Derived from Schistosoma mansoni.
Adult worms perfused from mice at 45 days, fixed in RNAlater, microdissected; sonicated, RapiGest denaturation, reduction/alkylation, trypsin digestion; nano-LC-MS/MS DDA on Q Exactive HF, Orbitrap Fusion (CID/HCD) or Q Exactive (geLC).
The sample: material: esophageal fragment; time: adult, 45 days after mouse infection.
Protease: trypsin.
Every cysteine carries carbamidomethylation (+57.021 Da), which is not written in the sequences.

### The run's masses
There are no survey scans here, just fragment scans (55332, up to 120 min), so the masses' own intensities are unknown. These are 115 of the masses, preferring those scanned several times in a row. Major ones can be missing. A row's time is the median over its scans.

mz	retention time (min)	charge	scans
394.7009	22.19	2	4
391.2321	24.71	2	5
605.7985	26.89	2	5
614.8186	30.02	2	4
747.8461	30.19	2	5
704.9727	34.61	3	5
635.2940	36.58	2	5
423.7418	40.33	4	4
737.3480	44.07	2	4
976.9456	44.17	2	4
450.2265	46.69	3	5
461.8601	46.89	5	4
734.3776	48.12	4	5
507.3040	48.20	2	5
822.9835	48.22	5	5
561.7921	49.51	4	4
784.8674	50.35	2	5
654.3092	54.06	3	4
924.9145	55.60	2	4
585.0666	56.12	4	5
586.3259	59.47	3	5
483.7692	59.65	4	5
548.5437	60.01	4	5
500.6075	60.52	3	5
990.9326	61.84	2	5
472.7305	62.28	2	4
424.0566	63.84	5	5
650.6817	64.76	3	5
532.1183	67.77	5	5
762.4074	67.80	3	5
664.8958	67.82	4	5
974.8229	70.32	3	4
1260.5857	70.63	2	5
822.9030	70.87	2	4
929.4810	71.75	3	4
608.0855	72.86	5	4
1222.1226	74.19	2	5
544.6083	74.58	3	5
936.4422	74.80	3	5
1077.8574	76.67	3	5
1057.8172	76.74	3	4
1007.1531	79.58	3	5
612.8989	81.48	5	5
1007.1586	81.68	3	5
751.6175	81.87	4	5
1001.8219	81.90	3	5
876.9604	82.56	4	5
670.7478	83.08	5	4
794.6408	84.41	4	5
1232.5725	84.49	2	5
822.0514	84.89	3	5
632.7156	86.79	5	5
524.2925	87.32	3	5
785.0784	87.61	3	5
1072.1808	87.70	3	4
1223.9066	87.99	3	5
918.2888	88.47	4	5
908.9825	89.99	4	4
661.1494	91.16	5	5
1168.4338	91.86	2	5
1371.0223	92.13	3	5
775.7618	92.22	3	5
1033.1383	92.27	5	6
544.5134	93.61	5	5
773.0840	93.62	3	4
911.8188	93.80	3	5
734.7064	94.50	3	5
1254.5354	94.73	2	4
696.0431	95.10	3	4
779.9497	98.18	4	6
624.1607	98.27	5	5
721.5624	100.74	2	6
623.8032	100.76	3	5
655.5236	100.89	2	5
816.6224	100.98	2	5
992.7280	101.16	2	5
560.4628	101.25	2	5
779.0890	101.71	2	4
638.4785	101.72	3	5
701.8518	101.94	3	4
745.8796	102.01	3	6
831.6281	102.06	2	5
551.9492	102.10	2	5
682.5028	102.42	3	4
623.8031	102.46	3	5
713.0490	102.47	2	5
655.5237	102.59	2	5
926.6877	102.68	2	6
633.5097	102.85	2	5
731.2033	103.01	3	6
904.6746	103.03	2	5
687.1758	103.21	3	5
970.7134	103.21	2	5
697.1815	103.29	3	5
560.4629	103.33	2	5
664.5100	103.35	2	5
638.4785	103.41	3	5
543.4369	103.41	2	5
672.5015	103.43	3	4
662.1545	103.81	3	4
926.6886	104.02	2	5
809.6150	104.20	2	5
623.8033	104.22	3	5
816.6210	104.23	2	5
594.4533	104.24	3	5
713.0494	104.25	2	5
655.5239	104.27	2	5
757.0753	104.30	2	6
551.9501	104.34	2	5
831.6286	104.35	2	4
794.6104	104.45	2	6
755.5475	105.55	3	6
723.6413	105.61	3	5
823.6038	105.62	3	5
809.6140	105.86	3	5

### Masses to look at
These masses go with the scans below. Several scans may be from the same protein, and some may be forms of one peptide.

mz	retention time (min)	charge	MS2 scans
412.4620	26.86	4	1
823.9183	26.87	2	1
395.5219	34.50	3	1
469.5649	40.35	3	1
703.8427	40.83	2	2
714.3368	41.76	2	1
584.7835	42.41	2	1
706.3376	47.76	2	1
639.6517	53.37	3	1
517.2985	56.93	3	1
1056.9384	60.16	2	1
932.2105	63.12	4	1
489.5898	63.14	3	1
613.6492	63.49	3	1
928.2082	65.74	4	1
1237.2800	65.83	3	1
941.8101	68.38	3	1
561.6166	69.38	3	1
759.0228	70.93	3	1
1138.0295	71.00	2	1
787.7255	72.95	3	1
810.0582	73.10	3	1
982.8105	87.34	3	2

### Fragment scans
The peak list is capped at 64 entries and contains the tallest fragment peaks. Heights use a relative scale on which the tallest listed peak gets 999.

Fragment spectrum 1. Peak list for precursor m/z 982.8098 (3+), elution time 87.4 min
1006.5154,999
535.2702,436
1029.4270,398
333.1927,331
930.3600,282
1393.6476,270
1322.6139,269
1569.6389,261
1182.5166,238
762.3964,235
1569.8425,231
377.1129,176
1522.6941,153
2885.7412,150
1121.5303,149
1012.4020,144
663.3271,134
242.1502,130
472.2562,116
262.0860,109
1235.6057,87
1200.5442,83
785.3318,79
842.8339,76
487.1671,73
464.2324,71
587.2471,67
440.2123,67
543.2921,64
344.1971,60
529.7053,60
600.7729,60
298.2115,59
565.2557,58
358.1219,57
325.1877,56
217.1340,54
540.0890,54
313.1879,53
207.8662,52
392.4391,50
Best hit: NM[+15.9949]DPLNDNVVALLQASNDPFVQAMWK
Confidence in the match: 0.99
Fragment ions:
- 1006.5154: y8+
- 535.2702: y4+
- 1029.4270: b9+
- 333.1927: y2+
- 930.3600: b8+
- 1393.6476: y12+
- 1322.6139: y11+
- 1182.5166: b11-NH3+
- 762.3964: y6+
- 377.1129: b3+
- 1121.5303: y9+
- 1012.4020: b9-NH3+
- 663.3271: y5+
- 242.1502: LQ internal
- 472.2562: PFVQ internal
- 262.0860: b2+
- 1235.6057: y10+
- 464.2324: y3+
- 587.2471: b5+
- 440.2123: DPLN internal
- 543.2921: PFVQA internal
- 344.1971: PFV internal
- 298.2115: ALL internal
- 325.1877: PLN internal
- 313.1879: NVV internal

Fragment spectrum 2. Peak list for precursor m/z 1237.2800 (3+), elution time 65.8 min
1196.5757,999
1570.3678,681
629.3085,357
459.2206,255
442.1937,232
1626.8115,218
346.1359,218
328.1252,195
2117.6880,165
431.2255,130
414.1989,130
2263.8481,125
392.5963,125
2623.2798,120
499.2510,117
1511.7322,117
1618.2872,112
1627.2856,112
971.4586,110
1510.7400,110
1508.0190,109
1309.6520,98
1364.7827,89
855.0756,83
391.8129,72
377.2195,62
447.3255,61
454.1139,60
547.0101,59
Best hit: SGSNLPSVTNPDGLREDTIFVSNLPQNIDHDVMK
Confidence in the match: 0.60
Fragment ions:
- 1196.5757: y10+
- 629.3085: y5+
- 459.2206: b5+
- 442.1937: b5-NH3+
- 346.1359: b4+
- 328.1252: b4-H2O+
- 431.2255: a5+
- 499.2510: PSVTN internal
- 1511.7322: y13+ 13C
- 971.4586: y8+
- 1510.7400: y13+
- 1309.6520: y11+
- 377.2195: y3+

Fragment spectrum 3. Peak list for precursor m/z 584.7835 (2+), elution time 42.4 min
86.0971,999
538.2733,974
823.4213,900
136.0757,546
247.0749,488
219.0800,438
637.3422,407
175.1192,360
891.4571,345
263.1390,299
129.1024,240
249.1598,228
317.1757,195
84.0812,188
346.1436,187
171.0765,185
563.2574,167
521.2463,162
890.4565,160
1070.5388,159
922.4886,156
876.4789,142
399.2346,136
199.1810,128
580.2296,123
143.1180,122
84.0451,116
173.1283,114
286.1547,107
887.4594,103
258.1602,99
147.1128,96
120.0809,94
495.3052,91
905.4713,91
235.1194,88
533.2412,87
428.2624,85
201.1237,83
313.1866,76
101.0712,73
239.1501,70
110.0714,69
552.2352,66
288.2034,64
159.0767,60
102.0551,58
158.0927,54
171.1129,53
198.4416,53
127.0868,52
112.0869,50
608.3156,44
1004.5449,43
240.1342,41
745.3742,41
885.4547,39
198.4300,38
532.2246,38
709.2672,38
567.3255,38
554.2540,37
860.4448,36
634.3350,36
Best hit: DMVWVPHER
Confidence in the match: 0.99
Fragment ions:
- 538.2733: y4+
- 823.4213: y6+
- 247.0749: b2+
- 219.0800: a2+
- 637.3422: y5+
- 175.1192: y1+
- 346.1436: b3+
- 521.2463: y4-NH3+
- 922.4886: y7+
- 84.0451: imm. E-H2O
- 286.1547: y2-H2O+
- 905.4713: y7-NH3+
- 235.1194: PH internal
- 110.0714: imm. H
- 102.0551: imm. E
- 158.0927: y1-NH3+
- 112.0869: imm. R-NH3
- 532.2246: b4+

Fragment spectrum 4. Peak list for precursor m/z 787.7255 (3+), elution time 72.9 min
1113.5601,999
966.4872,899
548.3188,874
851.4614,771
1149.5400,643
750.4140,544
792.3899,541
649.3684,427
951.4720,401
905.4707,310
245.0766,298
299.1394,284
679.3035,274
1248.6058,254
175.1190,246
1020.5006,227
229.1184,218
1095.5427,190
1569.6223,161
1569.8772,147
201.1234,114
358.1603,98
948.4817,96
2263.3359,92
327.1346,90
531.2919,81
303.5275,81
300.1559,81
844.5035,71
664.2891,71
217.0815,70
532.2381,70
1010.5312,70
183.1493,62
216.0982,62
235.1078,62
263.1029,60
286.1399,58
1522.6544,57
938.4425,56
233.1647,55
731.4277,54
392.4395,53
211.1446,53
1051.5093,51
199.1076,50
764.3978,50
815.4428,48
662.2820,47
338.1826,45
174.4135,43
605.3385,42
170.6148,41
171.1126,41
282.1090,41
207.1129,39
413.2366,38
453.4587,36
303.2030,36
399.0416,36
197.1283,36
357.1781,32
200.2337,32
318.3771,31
Best hit: KSDSNFIIDEVFDTTTPLYR
Confidence in the match: 0.99
Fragment ions:
- 1113.5601: y9+
- 966.4872: y8+
- 548.3188: y4+
- 851.4614: y7+
- 1149.5400: b10+
- 750.4140: y6+
- 792.3899: b7+
- 649.3684: y5+
- 905.4707: b8+
- 245.0766: DE internal
- 679.3035: b6+
- 1248.6058: b11+
- 175.1190: y1+
- 1020.5006: b9+
- 229.1184: ID internal
- 1095.5427: y9-H2O+
- 201.1234: ID-CO internal
- 358.1603: IDE internal
- 948.4817: y8-H2O+
- 531.2919: y4-NH3+
- 300.1559: TTP internal
- 217.0815: DT internal
- 532.2381: b5+
- 183.1493: PL-CO internal
- 235.1078: FD-CO internal
- 263.1029: FD internal
- 211.1446: PL internal
- 199.1076: b2-NH3+
- 764.3978: a7+
- 662.2820: b6-NH3+
- 338.1826: y2+
- 413.2366: TTPL internal

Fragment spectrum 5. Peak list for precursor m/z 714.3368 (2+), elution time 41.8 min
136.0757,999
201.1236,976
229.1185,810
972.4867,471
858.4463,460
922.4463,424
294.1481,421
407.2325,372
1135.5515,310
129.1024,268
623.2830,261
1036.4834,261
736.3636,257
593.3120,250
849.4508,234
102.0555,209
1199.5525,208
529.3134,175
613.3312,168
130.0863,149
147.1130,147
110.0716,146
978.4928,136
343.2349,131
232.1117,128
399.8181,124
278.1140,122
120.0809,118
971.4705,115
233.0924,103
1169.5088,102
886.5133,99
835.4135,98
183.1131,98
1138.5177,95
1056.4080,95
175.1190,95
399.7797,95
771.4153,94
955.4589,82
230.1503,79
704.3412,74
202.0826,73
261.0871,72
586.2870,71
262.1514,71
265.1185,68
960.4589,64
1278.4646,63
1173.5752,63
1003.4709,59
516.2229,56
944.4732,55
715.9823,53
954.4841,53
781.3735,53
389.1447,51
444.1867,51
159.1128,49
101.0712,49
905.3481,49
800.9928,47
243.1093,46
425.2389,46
Best hit: VEYNSNQWLM[+15.9949]K
Confidence in the match: 0.99
Fragment ions:
- 136.0757: imm. Y
- 201.1236: a2+
- 229.1185: b2+
- 972.4867: y8-CH4SO+
- 858.4463: y7-CH4SO+
- 922.4463: y7+
- 294.1481: y2+
- 407.2325: y3+
- 1135.5515: y9-CH4SO+
- 129.1024: y1-H2O+
- 1036.4834: y8+
- 593.3120: y4+
- 102.0555: imm. E
- 1199.5525: y9+
- 529.3134: y4-CH4SO+
- 130.0863: y1-NH3+
- 147.1130: y1+
- 343.2349: y3-CH4SO+
- 278.1140: YN internal
- 835.4135: y6+
- 771.4153: y6-CH4SO+
- 230.1503: y2-CH4SO+
- 704.3412: y5-NH3+
- 202.0826: NS internal
- 516.2229: SNQW internal
- 444.1867: NSNQ internal
- 101.0712: imm. Q
- 243.1093: NQ internal

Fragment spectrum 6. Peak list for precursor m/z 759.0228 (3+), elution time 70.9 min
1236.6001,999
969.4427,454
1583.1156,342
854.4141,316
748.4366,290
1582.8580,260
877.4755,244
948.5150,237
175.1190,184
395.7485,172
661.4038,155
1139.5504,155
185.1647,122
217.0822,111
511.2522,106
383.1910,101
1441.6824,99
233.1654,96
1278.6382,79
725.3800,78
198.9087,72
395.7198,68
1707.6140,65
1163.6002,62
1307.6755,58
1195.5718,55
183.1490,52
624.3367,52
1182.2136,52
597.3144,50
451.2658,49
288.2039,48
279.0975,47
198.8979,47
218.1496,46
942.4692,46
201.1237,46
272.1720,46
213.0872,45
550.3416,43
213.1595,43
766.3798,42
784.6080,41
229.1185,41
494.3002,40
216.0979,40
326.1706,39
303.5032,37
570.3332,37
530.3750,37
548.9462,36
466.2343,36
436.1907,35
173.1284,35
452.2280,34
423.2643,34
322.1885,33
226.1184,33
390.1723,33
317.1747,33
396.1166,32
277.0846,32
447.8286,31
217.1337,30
Best hit: FLSNGMM[+15.9949]ELPGIDEQQFFR
Confidence in the match: 0.45
Other possibilities: FLSNGM[+15.9949]MELPGIDEQQFFR (confidence 0.45)
The peaks do not settle the modification site.
Fragment ions under the best match:
- 1236.6001: y10+
- 969.4427: y7+
- 854.4141: y6+
- 175.1190: y1+
- 1139.5504: y9+
- 383.1910: PGID internal
- 233.1654: a2+
- 725.3800: y5+
- 597.3144: y4+
- 452.2280: y3-NH3+
- 322.1885: y2+
- 390.1723: M[+15.9949]EL internal
Likely co-fragmented peptide: LVPDLNAIYDSQAESPIYLR, 3+, precursor 759.73. Ions: b2+ 213.1595, y2+ 288.2039, y3+ 451.2658, y5+ 661.4038, y6+ 748.4366, y7+ 877.4755, y8+ 948.5150, y10+ 1163.6002, y11+ 1278.6382

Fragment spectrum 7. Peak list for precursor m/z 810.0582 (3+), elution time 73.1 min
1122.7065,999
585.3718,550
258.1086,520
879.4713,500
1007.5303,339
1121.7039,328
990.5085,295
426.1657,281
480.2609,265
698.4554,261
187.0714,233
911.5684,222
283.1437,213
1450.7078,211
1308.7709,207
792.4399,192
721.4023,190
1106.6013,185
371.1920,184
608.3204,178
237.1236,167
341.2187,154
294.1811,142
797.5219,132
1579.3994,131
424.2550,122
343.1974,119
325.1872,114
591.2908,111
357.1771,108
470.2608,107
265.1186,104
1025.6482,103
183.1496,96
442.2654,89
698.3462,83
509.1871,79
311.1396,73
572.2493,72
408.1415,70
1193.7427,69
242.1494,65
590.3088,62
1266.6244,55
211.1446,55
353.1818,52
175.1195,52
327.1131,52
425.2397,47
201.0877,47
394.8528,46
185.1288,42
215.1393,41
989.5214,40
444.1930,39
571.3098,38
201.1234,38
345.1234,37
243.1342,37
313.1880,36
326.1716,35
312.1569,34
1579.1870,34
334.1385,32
Best hit: GEALVTYEDPSCVQSAIQWFK
Confidence in the match: 0.99
Fragment ions:
- 258.1086: b3+
- 879.4713: y7+
- 1007.5303: y8+
- 990.5085: y8-NH3+
- 480.2609: y3+
- 187.0714: b2+
- 1450.7078: y12+
- 792.4399: y6+
- 721.4023: y5+
- 1106.6013: y9+
- 371.1920: b4+
- 608.3204: y4+
- 294.1811: y2+
- 343.1974: a4+
- 591.2908: y4-NH3+
- 470.2608: b5+
- 442.2654: a5+
- 509.1871: TYED internal
- 572.2493: PSCVQ internal
- 408.1415: YED internal
- 590.3088: y4-H2O+
- 1266.6244: y10+
- 353.1818: b4-H2O+
- 327.1131: PSC-H2O internal
- 989.5214: y8-H2O+
- 444.1930: PSCV internal
- 571.3098: b6+
- 345.1234: PSC internal
- 313.1880: AIQ internal
Likely co-fragmented peptide: YFDAPLNVIPISIR, 2+, precursor 809.46. Ions: y1+ 175.1195, b2+ 311.1396, b3+ 426.1657, y5+ 585.3718, y6+ 698.4554, y7+ 797.5219, y8+ 911.5684, y10+ 1121.7039

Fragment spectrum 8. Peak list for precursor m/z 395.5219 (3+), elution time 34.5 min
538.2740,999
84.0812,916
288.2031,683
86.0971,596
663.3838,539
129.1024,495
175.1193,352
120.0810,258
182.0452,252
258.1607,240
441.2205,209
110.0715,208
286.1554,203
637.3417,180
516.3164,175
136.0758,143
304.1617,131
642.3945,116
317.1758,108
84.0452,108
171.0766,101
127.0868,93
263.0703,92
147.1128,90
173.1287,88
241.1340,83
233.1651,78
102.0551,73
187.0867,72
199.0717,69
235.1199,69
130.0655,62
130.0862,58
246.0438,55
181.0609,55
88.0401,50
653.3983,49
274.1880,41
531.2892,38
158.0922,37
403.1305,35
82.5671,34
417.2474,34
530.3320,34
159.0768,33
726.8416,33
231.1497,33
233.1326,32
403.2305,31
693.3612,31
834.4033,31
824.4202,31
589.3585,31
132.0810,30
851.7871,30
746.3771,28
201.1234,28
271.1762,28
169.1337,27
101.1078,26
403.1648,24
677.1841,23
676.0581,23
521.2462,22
Relative to scan 3, the neutral mass is about 15.99 Da heavier. Recurring here: that scan's y1+, y4+ and y5+. Moved by the same mass: scan 3's b2+ to 263.0703.
Best hit: DM[+15.9949]VWVPHER
Confidence in the match: 0.99
Fragment ions:
- 538.2740: y4+
- 175.1193: y1+
- 441.2205: y3+
- 110.0715: imm. H
- 637.3417: y5+
- 304.1617: y2+
- 84.0452: imm. E-H2O
- 263.0703: b2+
- 102.0551: imm. E
- 199.0717: b2-CH4SO+
- 88.0401: a1+
- 158.0922: y1-NH3+
- 521.2462: y4-NH3+

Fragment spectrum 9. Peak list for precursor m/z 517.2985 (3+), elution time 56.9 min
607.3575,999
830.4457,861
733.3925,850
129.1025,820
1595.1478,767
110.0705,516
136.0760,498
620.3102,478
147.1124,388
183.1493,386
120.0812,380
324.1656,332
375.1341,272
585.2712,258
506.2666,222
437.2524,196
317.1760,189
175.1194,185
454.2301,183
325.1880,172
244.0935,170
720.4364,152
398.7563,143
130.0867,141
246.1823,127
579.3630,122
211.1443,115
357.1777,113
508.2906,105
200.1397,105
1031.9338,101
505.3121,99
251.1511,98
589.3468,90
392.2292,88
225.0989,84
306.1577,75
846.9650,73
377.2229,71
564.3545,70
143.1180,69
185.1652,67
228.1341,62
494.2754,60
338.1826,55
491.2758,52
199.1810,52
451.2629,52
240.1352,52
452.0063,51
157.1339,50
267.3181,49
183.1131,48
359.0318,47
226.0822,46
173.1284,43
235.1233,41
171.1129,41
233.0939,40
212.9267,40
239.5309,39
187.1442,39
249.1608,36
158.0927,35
Best hit: VSHLLGIPLNEMVK
Confidence in the match: 0.98
Fragment ions:
- 607.3575: b6+
- 830.4457: y7+
- 733.3925: y6+
- 129.1025: y1-H2O+
- 110.0705: imm. H
- 620.3102: y5+
- 147.1124: y1+
- 183.1493: IP-CO internal
- 324.1656: b3+
- 375.1341: NEM internal
- 585.2712: PLNEM internal
- 506.2666: y4+
- 437.2524: b4+
- 454.2301: PLNE internal
- 325.1880: PLN internal
- 244.0935: NE internal
- 720.4364: b7+
- 130.0867: y1-NH3+
- 246.1823: y2+
- 579.3630: a6+
- 211.1443: IP internal
- 357.1777: LNE internal
- 200.1397: LN-CO internal
- 251.1511: HL internal
- 589.3468: b6-H2O+
- 225.0989: SH internal
- 306.1577: b3-H2O+
- 377.2229: y3+
- 143.1180: LG-CO internal
- 228.1341: LN internal
- 338.1826: SHL internal
- 226.0822: NE-H2O internal
- 171.1129: LG internal

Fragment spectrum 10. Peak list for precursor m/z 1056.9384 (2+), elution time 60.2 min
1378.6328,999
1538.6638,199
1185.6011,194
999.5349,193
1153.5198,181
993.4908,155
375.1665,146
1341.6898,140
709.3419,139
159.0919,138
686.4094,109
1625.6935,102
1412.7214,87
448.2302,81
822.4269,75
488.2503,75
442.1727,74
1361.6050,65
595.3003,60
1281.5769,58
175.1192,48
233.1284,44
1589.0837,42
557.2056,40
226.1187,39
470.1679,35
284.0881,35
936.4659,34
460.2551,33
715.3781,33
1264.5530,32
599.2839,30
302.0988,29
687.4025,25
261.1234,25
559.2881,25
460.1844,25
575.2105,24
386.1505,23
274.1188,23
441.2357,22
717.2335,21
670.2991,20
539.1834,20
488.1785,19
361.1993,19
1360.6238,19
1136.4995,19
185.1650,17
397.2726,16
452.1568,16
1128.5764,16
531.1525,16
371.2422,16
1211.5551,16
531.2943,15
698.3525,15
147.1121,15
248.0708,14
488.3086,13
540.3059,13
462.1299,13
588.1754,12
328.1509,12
Best hit: EGDWSCPQCGNINFSWR
Confidence in the match: 0.99
Fragment ions:
- 1378.6328: y11+
- 1538.6638: y12+
- 1153.5198: y9+
- 993.4908: y8+
- 709.3419: y5+
- 159.0919: imm. W
- 1625.6935: y13+
- 448.2302: y3+
- 822.4269: y6+
- 1361.6050: y11-NH3+
- 595.3003: y4+
- 1281.5769: y10+
- 175.1192: y1+
- 226.1187: PQ internal
- 470.1679: b4-H2O+
- 284.0881: b3-H2O+
- 936.4659: y7+
- 1264.5530: y10-NH3+
- 302.0988: b3+
- 460.1844: a4+
- 575.2105: b5+
- 386.1505: CPQ internal
- 274.1188: WS internal
- 717.2335: b6-H2O+
- 670.2991: PQCGNI internal
- 488.1785: b4+
- 361.1993: y2+
- 1360.6238: y11-H2O+
- 1136.4995: y9-NH3+
- 248.0708: SC internal
Likely co-fragmented peptide: IVPYNLAGVGEPSEPTELVK, 2+, precursor 1056.56. Ions: y1+ 147.1121, y4+ 488.3086, y6+ 686.4094, y9+ 999.5349, y10+ 1128.5764, y11+ 1185.6011, y13+ 1341.6898, y14+ 1412.7214

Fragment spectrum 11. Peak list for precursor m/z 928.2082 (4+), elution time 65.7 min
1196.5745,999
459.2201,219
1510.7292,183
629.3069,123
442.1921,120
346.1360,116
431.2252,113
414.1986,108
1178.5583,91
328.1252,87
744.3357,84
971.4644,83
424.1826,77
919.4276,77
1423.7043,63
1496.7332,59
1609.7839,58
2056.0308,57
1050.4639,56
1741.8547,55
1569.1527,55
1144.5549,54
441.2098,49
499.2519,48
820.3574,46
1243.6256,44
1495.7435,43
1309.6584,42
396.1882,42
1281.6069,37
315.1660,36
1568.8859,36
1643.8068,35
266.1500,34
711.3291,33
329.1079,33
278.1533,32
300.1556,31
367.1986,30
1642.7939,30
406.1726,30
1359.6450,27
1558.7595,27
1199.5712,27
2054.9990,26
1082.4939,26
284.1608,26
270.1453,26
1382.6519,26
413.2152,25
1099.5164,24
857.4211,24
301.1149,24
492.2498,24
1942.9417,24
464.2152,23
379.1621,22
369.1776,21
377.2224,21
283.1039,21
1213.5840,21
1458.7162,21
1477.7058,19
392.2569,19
Best hit: SGSNLPSVTNPDGLREDTIFVSNLPQNIDHDVMK
Confidence in the match: 0.90
Fragment ions:
- 1196.5745: y10+
- 459.2201: b5+
- 1510.7292: y13+
- 629.3069: y5+
- 442.1921: b5-NH3+
- 346.1360: b4+
- 431.2252: a5+
- 1178.5583: y10-H2O+
- 328.1252: b4-H2O+
- 744.3357: y6+
- 971.4644: y8+
- 1423.7043: y12+
- 441.2098: b5-H2O+
- 499.2519: PSVTN internal
- 1495.7435: b15+
- 1309.6584: y11+
- 315.1660: SNL internal
- 266.1500: PSV-H2O internal
- 329.1079: b4-NH3+
- 278.1533: y2+
- 1082.4939: y9-NH3+
- 284.1608: PSV internal
- 1099.5164: y9+
- 857.4211: y7+
- 492.2498: y4+
- 377.2224: y3+

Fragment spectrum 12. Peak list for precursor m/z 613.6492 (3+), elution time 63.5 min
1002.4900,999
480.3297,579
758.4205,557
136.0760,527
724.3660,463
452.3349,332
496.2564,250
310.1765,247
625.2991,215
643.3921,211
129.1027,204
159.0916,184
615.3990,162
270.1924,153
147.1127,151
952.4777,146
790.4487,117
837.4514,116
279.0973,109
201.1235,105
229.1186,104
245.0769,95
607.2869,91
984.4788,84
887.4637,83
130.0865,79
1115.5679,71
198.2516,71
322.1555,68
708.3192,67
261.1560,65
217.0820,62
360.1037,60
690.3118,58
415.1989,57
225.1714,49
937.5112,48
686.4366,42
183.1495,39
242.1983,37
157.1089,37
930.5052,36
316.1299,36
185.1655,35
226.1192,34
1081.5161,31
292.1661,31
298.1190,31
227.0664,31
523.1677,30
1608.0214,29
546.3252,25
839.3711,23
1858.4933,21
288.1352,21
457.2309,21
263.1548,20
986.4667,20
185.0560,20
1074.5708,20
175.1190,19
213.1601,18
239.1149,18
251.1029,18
Best hit: RLPIYDEDIVEWYK
Confidence in the match: 0.99
Fragment ions:
- 1002.4900: b8+
- 480.3297: b4+
- 758.4205: b6+
- 136.0760: imm. Y
- 724.3660: y5+
- 452.3349: a4+
- 496.2564: y3+
- 310.1765: y2+
- 625.2991: y4+
- 643.3921: b5+
- 129.1027: y1-H2O+
- 159.0916: imm. W
- 615.3990: a5+
- 270.1924: b2+
- 147.1127: y1+
- 952.4777: y7+
- 837.4514: y6+
- 279.0973: YD internal
- 201.1235: DI-CO internal
- 229.1186: DI internal
- 245.0769: DE internal
- 607.2869: y4-H2O+
- 984.4788: b8-H2O+
- 887.4637: b7+
- 130.0865: y1-NH3+
- 1115.5679: b9+
- 217.0820: DE-CO internal
- 360.1037: DED internal
- 415.1989: VEW internal
- 242.1983: a2+
- 316.1299: EW internal
- 185.1655: IV-CO internal
- 1081.5161: y8+
- 292.1661: y2-H2O+
- 298.1190: EW-H2O internal
- 227.0664: DE-H2O internal
- 523.1677: YDED internal
- 288.1352: EW-CO internal
- 457.2309: EDIV internal
- 175.1190: b3-H2O++
- 213.1601: IV internal
- 251.1029: YD-CO internal
Likely co-fragmented peptide: KFDESTVQNDITHFPFSVVNK, 4+, precursor 613.81. Ions: y2+ 261.1560, y5+ 546.3252, b6+ 708.3192, y7+ 790.4487, y8+ 937.5112, y9+ 1074.5708

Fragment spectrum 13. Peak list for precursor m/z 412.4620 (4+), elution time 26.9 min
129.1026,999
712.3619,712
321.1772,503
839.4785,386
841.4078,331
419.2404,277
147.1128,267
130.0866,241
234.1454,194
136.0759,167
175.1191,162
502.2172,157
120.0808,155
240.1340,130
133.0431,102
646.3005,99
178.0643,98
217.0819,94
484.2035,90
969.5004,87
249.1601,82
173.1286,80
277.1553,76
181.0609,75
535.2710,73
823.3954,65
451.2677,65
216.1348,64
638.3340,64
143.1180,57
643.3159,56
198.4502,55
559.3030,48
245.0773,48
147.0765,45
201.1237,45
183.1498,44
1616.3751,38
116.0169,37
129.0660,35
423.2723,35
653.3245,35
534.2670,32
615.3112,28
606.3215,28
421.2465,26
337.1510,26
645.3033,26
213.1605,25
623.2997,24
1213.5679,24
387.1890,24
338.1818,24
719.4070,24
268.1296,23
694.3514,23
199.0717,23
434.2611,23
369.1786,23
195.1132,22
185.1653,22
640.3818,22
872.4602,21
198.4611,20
Best hit: DEKEPLRETDLSSK
Confidence in the match: 0.99
Fragment ions:
- 129.1026: y1-H2O+
- 712.3619: PLRETD internal
- 321.1772: y3+
- 147.1128: y1+
- 130.0866: y1-NH3+
- 234.1454: y2+
- 502.2172: b4+
- 217.0819: a2+
- 484.2035: b4-H2O+
- 216.1348: y2-H2O+
- 245.0773: b2+
- 1213.5679: b10+
- 387.1890: EKE internal
- 434.2611: y4+
- 369.1786: EKE-H2O internal

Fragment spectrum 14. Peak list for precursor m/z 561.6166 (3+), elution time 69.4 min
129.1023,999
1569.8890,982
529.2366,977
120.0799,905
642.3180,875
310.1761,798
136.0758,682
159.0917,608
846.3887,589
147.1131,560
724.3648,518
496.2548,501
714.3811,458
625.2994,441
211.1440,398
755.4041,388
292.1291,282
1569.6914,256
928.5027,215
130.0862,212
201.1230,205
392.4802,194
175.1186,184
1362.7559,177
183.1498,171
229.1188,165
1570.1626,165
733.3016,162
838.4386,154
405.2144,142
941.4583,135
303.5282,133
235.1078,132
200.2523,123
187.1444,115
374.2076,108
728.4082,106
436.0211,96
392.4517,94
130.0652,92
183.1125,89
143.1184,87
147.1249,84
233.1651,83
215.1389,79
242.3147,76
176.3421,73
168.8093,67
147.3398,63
Relative to scan 12, this peptide measures about 156.10 Da lighter. The peaks in common include that scan's y1+, y2+, y3+, y4+ and y5+. Moved by the same mass: scan 12's b8+ to 846.3887 (b7+ here).
Best hit: LPIYDEDIVEWYK
Confidence in the match: 0.99
Fragment ions:
- 129.1023: y1-H2O+
- 310.1761: y2+
- 136.0758: imm. Y
- 159.0917: imm. W
- 846.3887: b7+
- 147.1131: y1+
- 724.3648: y5+
- 496.2548: y3+
- 625.2994: y4+
- 211.1440: b2+
- 130.0862: y1-NH3+
- 183.1498: a2+
- 733.3016: PIYDED internal
- 941.4583: b8-H2O+
- 374.2076: PIY internal
Likely co-fragmented peptide: REGADLLTIGYAIYK, 3+, precursor 561.64. Ions: b5+ 529.2366, b6+ 642.3180, y6+ 714.3811, b7+ 755.4041

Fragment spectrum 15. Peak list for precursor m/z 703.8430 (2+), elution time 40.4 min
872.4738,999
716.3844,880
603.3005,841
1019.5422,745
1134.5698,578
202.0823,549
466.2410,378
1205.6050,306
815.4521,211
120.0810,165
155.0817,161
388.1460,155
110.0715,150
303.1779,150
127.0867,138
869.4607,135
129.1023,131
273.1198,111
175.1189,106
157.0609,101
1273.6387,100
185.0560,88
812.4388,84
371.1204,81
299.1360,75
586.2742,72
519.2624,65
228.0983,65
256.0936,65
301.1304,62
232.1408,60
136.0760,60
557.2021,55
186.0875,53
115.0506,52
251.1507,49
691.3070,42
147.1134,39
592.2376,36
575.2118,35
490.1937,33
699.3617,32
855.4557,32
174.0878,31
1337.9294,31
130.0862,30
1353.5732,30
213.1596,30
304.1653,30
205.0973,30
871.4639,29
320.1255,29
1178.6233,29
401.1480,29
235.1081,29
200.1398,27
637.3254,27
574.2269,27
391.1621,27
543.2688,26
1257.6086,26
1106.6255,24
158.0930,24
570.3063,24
Best hit: SNADFGVIHYAGR
Confidence in the match: 0.99
Fragment ions:
- 872.4738: y8+
- 716.3844: y6+
- 603.3005: y5+
- 1019.5422: y9+
- 1134.5698: y10+
- 202.0823: b2+
- 466.2410: y4+
- 1205.6050: y11+
- 815.4521: y7+
- 120.0810: imm. F
- 388.1460: b4+
- 110.0715: imm. H
- 303.1779: y3+
- 273.1198: b3+
- 175.1189: y1+
- 185.0560: b2-NH3+
- 371.1204: b4-NH3+
- 586.2742: y5-NH3+
- 256.0936: b3-NH3+
- 301.1304: HY internal
- 232.1408: y2+
- 136.0760: imm. Y
- 186.0875: NA internal
- 251.1507: IH internal
- 691.3070: b7+
- 592.2376: b6+
- 575.2118: b6-NH3+
- 699.3617: y6-NH3+
- 855.4557: y8-NH3+
- 174.0878: a2+
- 213.1596: VI internal
- 304.1653: FGV internal
- 205.0973: FG internal
- 320.1255: DFG internal
- 235.1081: YA internal
- 574.2269: b6-H2O+
- 391.1621: ADFG internal
- 158.0930: y1-NH3+

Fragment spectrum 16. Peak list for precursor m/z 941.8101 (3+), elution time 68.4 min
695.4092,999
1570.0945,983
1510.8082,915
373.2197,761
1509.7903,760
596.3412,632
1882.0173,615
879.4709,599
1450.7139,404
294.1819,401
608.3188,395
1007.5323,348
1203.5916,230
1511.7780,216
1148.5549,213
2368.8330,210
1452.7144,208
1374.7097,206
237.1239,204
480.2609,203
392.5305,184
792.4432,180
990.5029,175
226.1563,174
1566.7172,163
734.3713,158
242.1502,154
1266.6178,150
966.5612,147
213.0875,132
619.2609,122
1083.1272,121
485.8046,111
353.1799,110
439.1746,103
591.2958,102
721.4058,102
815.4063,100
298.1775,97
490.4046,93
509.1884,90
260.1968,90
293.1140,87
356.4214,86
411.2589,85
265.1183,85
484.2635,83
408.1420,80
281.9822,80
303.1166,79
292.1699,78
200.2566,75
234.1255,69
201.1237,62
Against scan 7, this peptide measures about 395.26 Da heavier. The peaks in common include that scan's y3+, y4+, y5+, y6+, y7+, y8+, y10+ and y12+. Shifted by that mass: that scan's b6+ to 966.5612 (b10+ here).
Best hit: GIPKGEALVTYEDPSCVQSAIQWFK
Confidence in the match: 0.90
Fragment ions:
- 596.3412: PKGEAL internal
- 879.4709: y7+
- 1450.7139: y12+
- 294.1819: y2+
- 608.3188: y4+
- 1007.5323: y8+
- 480.2609: y3+
- 792.4432: y6+
- 990.5029: y8-NH3+
- 1266.6178: y10+
- 966.5612: b10+
- 591.2958: y4-NH3+
- 721.4058: y5+
- 509.1884: TYED internal
- 408.1420: YED internal

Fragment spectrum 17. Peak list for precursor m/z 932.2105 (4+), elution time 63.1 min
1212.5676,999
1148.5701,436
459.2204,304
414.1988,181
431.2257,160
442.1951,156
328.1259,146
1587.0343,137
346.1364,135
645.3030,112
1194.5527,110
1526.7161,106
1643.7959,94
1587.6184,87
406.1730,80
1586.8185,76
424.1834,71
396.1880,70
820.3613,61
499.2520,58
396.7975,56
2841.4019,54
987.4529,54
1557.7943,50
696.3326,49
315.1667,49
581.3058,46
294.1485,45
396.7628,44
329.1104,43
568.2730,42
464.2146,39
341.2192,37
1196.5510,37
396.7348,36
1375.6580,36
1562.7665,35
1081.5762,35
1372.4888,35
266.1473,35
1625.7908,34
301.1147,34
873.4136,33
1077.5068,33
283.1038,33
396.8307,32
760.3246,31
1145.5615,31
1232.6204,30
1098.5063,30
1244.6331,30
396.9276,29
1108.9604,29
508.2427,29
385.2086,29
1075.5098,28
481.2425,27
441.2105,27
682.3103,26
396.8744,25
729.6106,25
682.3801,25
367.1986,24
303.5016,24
Against scan 11, the neutral mass is about 16.01 Da heavier. Recurring here: scan 11's b4+ and b5+. Shifted by that mass: that scan's y5+ to 645.3030, y7+ to 873.4136, y8+ to 987.4529, y10+ to 1212.5676, y13+ to 1526.7161.
Best hit: SGSNLPSVTNPDGLREDTIFVSNLPQNIDHDVM[+15.9949]K
Confidence in the match: 0.90
Fragment ions:
- 1212.5676: y10+
- 1148.5701: y10-CH4SO+
- 459.2204: b5+
- 431.2257: a5+
- 442.1951: b5-NH3+
- 328.1259: b4-H2O+
- 346.1364: b4+
- 645.3030: y5+
- 1194.5527: y10-H2O+
- 1526.7161: y13+
- 499.2520: PSVTN internal
- 987.4529: y8+
- 696.3326: y6-CH4SO+
- 315.1667: SNL internal
- 581.3058: y5-CH4SO+
- 294.1485: y2+
- 329.1104: b4-NH3+
- 568.2730: PQNID internal
- 1625.7908: y14+
- 873.4136: y7+
- 760.3246: y6+
- 508.2427: y4+
- 385.2086: PSVT internal
- 441.2105: b5-H2O+

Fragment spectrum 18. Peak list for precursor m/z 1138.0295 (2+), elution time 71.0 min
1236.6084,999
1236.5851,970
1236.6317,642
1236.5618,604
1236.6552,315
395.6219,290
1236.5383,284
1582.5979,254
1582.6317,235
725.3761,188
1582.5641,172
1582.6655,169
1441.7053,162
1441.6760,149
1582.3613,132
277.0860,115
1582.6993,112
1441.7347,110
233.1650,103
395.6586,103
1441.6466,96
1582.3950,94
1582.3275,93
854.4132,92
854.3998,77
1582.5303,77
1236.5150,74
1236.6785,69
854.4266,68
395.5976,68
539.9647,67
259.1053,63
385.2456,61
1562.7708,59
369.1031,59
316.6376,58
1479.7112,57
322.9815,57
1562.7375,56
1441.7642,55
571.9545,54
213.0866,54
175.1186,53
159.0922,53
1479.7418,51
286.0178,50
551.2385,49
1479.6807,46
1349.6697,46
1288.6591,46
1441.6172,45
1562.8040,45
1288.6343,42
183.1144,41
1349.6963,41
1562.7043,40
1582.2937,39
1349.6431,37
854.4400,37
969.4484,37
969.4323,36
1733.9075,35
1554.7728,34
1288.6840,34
Best hit: FLSNGMM[+15.9949]ELPGIDEQQFFR
Confidence in the match: 0.65
Other possibilities: FLSNGM[+15.9949]MELPGIDEQQFFR (confidence 0.25)
The peaks do not settle the modification site.
Fragment ions under the best match:
- 1236.6084: y10+
- 725.3761: y5+
- 233.1650: a2+
- 854.4132: y6+
- 175.1186: y1+
- 1349.6963: y11+
- 969.4484: y7+

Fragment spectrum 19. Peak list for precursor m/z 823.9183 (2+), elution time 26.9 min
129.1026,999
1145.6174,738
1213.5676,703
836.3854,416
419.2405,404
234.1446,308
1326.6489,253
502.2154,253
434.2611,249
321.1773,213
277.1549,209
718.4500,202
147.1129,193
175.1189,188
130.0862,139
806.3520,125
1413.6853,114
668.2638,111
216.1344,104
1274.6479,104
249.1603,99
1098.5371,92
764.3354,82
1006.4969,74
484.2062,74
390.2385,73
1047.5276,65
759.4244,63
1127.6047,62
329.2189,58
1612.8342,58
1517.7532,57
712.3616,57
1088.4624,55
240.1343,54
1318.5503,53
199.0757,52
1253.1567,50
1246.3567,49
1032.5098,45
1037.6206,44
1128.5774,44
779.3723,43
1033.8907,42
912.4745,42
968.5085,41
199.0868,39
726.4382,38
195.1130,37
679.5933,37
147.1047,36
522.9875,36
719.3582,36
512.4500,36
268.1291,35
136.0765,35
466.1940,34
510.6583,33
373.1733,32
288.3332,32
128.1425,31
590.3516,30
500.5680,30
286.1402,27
The same neutral mass as scan 13, in a different charge state and at about the same time. Shared peaks include that scan's b4+, b10+, y1+, y2+, y3+ and y4+.
Best hit: DEKEPLRETDLSSK
Confidence in the match: 0.99
Fragment ions:
- 129.1026: y1-H2O+
- 1145.6174: y10+
- 1213.5676: b10+
- 234.1446: y2+
- 1326.6489: b11+
- 502.2154: b4+
- 434.2611: y4+
- 321.1773: y3+
- 147.1129: y1+
- 130.0862: y1-NH3+
- 1413.6853: b12+
- 216.1344: y2-H2O+
- 1274.6479: y11+
- 1098.5371: b9+
- 484.2062: b4-H2O+
- 1127.6047: y10-H2O+
- 712.3616: PLRETD internal
- 1128.5774: y10-NH3+
- 779.3723: y7+
- 373.1733: b3+

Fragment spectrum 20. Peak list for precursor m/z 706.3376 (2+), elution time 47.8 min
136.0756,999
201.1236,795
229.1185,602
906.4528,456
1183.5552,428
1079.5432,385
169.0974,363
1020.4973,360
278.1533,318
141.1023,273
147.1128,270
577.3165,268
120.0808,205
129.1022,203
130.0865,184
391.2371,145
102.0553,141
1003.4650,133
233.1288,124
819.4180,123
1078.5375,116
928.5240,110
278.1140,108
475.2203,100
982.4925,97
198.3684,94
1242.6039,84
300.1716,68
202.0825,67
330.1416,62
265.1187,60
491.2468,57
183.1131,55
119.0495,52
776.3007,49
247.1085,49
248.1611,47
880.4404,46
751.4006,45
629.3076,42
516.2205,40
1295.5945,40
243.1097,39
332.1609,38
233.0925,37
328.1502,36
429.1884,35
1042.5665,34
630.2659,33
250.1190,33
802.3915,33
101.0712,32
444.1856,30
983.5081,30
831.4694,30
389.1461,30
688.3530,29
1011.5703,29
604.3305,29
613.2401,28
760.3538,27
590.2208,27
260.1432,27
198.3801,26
Compared with scan 5, this peptide measures about 16.00 Da lighter. Shared peaks include scan 5's b2+ and y1+. Moved by the same mass: scan 5's y2+ to 278.1533, y3+ to 391.2371, y4+ to 577.3165, y6+ to 819.4180, y7+ to 906.4528.
Best hit: VEYNSNQWLMK
Confidence in the match: 0.99
Fragment ions:
- 136.0756: imm. Y
- 201.1236: a2+
- 229.1185: b2+
- 906.4528: y7+
- 1183.5552: y9+
- 1020.4973: y8+
- 278.1533: y2+
- 147.1128: y1+
- 577.3165: y4+
- 129.1022: y1-H2O+
- 130.0865: y1-NH3+
- 391.2371: y3+
- 102.0553: imm. E
- 1003.4650: y8-NH3+
- 819.4180: y6+
- 278.1140: YN internal
- 300.1716: WL internal
- 202.0825: NS internal
- 330.1416: SNQ internal
- 516.2205: SNQW internal
- 243.1097: NQ internal
- 429.1884: NQW internal
- 250.1190: YN-CO internal
- 802.3915: y6-NH3+
- 101.0712: imm. Q
- 444.1856: NSNQ internal
- 688.3530: y5-NH3+
- 260.1432: y2-H2O+
Likely co-fragmented peptide: APYPTEFINETK, 2+, precursor 705.35. Ions: b2+ 169.0974, y2+ 248.1611, b3+ 332.1609, y4+ 491.2468, y5+ 604.3305, y6+ 751.4006, y7+ 880.4404, y9+ 1078.5375

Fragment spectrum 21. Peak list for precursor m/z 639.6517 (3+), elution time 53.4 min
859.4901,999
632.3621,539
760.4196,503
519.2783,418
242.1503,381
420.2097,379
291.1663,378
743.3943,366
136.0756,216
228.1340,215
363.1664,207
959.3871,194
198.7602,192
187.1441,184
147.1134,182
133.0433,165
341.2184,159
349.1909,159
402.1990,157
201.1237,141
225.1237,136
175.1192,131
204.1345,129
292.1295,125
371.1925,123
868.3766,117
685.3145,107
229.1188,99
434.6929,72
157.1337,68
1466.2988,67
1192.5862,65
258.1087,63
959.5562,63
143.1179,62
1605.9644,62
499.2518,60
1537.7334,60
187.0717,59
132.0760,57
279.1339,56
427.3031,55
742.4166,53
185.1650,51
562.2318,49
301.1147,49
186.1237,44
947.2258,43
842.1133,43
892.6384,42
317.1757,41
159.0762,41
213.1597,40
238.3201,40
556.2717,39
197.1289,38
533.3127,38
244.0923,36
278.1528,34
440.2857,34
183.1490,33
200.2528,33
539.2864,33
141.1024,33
Best hit: LQEQGENCVVQLVESGK
Confidence in the match: 0.99
Fragment ions:
- 859.4901: y8+
- 632.3621: y6+
- 760.4196: y7+
- 519.2783: y5+
- 242.1503: b2+
- 420.2097: y4+
- 291.1663: y3+
- 743.3943: y7-NH3+
- 228.1340: VQ internal
- 959.3871: b8+
- 147.1134: y1+
- 133.0433: imm. C(cam)
- 341.2184: VQL internal
- 402.1990: y4-H2O+
- 201.1237: VE-CO internal
- 225.1237: b2-NH3+
- 204.1345: y2+
- 371.1925: b3+
- 685.3145: b6+
- 229.1188: VE internal
- 258.1087: QE internal
- 499.2518: b4+
- 187.0717: GE internal
- 742.4166: y7-H2O+
- 185.1650: LV-CO internal
- 301.1147: GEN internal
- 186.1237: y2-H2O+
- 159.0762: GE-CO internal
- 213.1597: LV internal
- 556.2717: b5+
- 244.0923: EN internal
- 440.2857: VVQL internal

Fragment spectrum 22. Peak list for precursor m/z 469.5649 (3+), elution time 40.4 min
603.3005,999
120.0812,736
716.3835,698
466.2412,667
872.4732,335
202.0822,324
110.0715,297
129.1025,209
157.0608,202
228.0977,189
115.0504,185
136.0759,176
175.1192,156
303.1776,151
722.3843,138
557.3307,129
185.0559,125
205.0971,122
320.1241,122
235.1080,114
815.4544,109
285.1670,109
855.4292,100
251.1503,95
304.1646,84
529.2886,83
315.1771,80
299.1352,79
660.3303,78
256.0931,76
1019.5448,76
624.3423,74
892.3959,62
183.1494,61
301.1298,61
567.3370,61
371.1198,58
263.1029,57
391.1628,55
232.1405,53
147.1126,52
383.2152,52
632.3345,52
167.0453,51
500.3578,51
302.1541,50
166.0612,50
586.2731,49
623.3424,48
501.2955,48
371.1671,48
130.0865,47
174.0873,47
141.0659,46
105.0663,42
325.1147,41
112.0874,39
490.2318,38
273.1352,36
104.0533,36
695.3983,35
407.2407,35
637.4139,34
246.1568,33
Same neutral mass as scan 15, at another charge and at about the same time. Shared peaks include scan 15's y2+, y3+, y4+, y5+, y6+, y7+, y8+ and y9+.
Best hit: SNADFGVIHYAGR
Confidence in the match: 0.99
Fragment ions:
- 603.3005: y5+
- 120.0812: imm. F
- 716.3835: y6+
- 466.2412: y4+
- 872.4732: y8+
- 202.0822: b2+
- 110.0715: imm. H
- 136.0759: imm. Y
- 175.1192: y1+
- 303.1776: y3+
- 185.0559: b2-NH3+
- 205.0971: FG internal
- 320.1241: DFG internal
- 235.1080: YA internal
- 815.4544: y7+
- 285.1670: y3-H2O+
- 251.1503: IH internal
- 304.1646: FGV internal
- 660.3303: y12++
- 256.0931: b3-NH3+
- 1019.5448: y9+
- 301.1298: HY internal
- 371.1198: b4-NH3+
- 263.1029: DF internal
- 391.1628: ADFG internal
- 232.1405: y2+
- 302.1541: y5++
- 586.2731: y5-NH3+
- 174.0873: a2+
- 112.0874: imm. R-NH3
- 273.1352: HY-CO internal
- 407.2407: GVIH internal

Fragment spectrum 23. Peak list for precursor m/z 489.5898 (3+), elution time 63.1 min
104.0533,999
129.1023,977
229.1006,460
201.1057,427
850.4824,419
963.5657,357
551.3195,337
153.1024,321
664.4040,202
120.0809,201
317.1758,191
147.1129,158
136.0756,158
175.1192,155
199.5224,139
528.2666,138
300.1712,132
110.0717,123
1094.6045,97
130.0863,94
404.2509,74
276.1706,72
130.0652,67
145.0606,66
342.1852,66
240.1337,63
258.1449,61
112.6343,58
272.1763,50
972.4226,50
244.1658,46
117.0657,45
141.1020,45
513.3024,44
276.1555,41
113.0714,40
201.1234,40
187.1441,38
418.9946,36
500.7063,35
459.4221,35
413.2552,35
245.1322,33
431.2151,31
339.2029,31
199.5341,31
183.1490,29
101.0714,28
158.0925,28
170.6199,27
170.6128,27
Best hit: SGMPMIWIFKEK
Confidence in the match: 0.99
Fragment ions:
- 104.0533: imm. M
- 129.1023: y1-H2O+
- 229.1006: MP internal
- 201.1057: MP-CO internal
- 850.4824: y6+
- 963.5657: y7+
- 551.3195: y4+
- 664.4040: y5+
- 120.0809: imm. F
- 147.1129: y1+
- 528.2666: PMIW internal
- 300.1712: IW internal
- 1094.6045: y8+
- 130.0863: y1-NH3+
- 404.2509: y3+
- 276.1706: FK internal
- 145.0606: b2+
- 342.1852: PMI internal
- 258.1449: y2-H2O+
- 272.1763: IW-CO internal
- 117.0657: a2+
- 276.1555: y2+
- 413.2552: IWI internal
- 245.1322: MI internal

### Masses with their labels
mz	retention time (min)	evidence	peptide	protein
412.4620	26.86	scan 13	DEKEPLRETDLSSK	Paramyosin (A0A3Q0KFC9)
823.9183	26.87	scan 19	DEKEPLRETDLSSK	Paramyosin (A0A3Q0KFC9)
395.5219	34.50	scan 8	DM[+15.9949]VWVPHER	Paramyosin (A0A3Q0KFC9)
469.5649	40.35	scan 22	SNADFGVIHYAGR	Paramyosin (A0A3Q0KFC9)
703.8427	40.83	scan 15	SNADFGVIHYAGR	Paramyosin (A0A3Q0KFC9)
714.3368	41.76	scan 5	VEYNSNQWLM[+15.9949]K	Paramyosin (A0A3Q0KFC9)
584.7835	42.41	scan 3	DMVWVPHER	Paramyosin (A0A3Q0KFC9)
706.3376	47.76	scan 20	VEYNSNQWLMK	Paramyosin (A0A3Q0KFC9)
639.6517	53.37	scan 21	LQEQGENCVVQLVESGK	Paramyosin (A0A3Q0KFC9)
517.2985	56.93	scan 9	VSHLLGIPLNEMVK	Paramyosin (A0A3Q0KFC9)
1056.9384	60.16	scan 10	EGDWSCPQCGNINFSWR	Fusion; RNA binding protein, putative (G4LVS7)
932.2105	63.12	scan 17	SGSNLPSVTNPDGLREDTIFVSNLPQNIDHDVM[+15.9949]K	Fusion; RNA binding protein, putative (G4LVS7)
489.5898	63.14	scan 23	SGMPMIWIFKEK	Fusion; RNA binding protein, putative (G4LVS7)
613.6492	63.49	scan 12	RLPIYDEDIVEWYK	Paramyosin (A0A3Q0KFC9)
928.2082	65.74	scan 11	SGSNLPSVTNPDGLREDTIFVSNLPQNIDHDVMK	Fusion; RNA binding protein, putative (G4LVS7)
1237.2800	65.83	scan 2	SGSNLPSVTNPDGLREDTIFVSNLPQNIDHDVMK (uncertain)	Fusion; RNA binding protein, putative (G4LVS7), if the peptide is right
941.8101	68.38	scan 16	GIPKGEALVTYEDPSCVQSAIQWFK	Fusion; RNA binding protein, putative (G4LVS7)
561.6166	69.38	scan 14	LPIYDEDIVEWYK	Paramyosin (A0A3Q0KFC9)
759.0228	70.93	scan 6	FLSNGMM[+15.9949]ELPGIDEQQFFR (site uncertain)	Paramyosin (A0A3Q0KFC9)
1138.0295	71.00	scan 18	FLSNGMM[+15.9949]ELPGIDEQQFFR (site uncertain)	Paramyosin (A0A3Q0KFC9)
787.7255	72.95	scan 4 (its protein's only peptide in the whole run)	KSDSNFIIDEVFDTTTPLYR	SB domain-containing protein (A0A5K4FBD2) (rests on one peptide)
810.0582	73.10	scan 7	GEALVTYEDPSCVQSAIQWFK	Fusion; RNA binding protein, putative (G4LVS7)
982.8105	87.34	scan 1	NM[+15.9949]DPLNDNVVALLQASNDPFVQAMWK	Paramyosin (A0A3Q0KFC9)

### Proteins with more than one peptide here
- Scans 1, 3, 5, 6, 8, 9, 12, 13, 14, 15, 18, 19, 20, 21 and 22: 10 peptides of Paramyosin (A0A3Q0KFC9). These scans cover residues 19-41, 50-66, 129-142, 320-338, 392-405 and 578-627 of its 1994 residues.
- Scans 7, 10, 11, 16, 17 and 23: 5 peptides of Fusion; RNA binding protein, putative (G4LVS7). These scans cover residues 202-235, 250-286 and 415-431 of its 519 residues. Scan 2 may belong here too.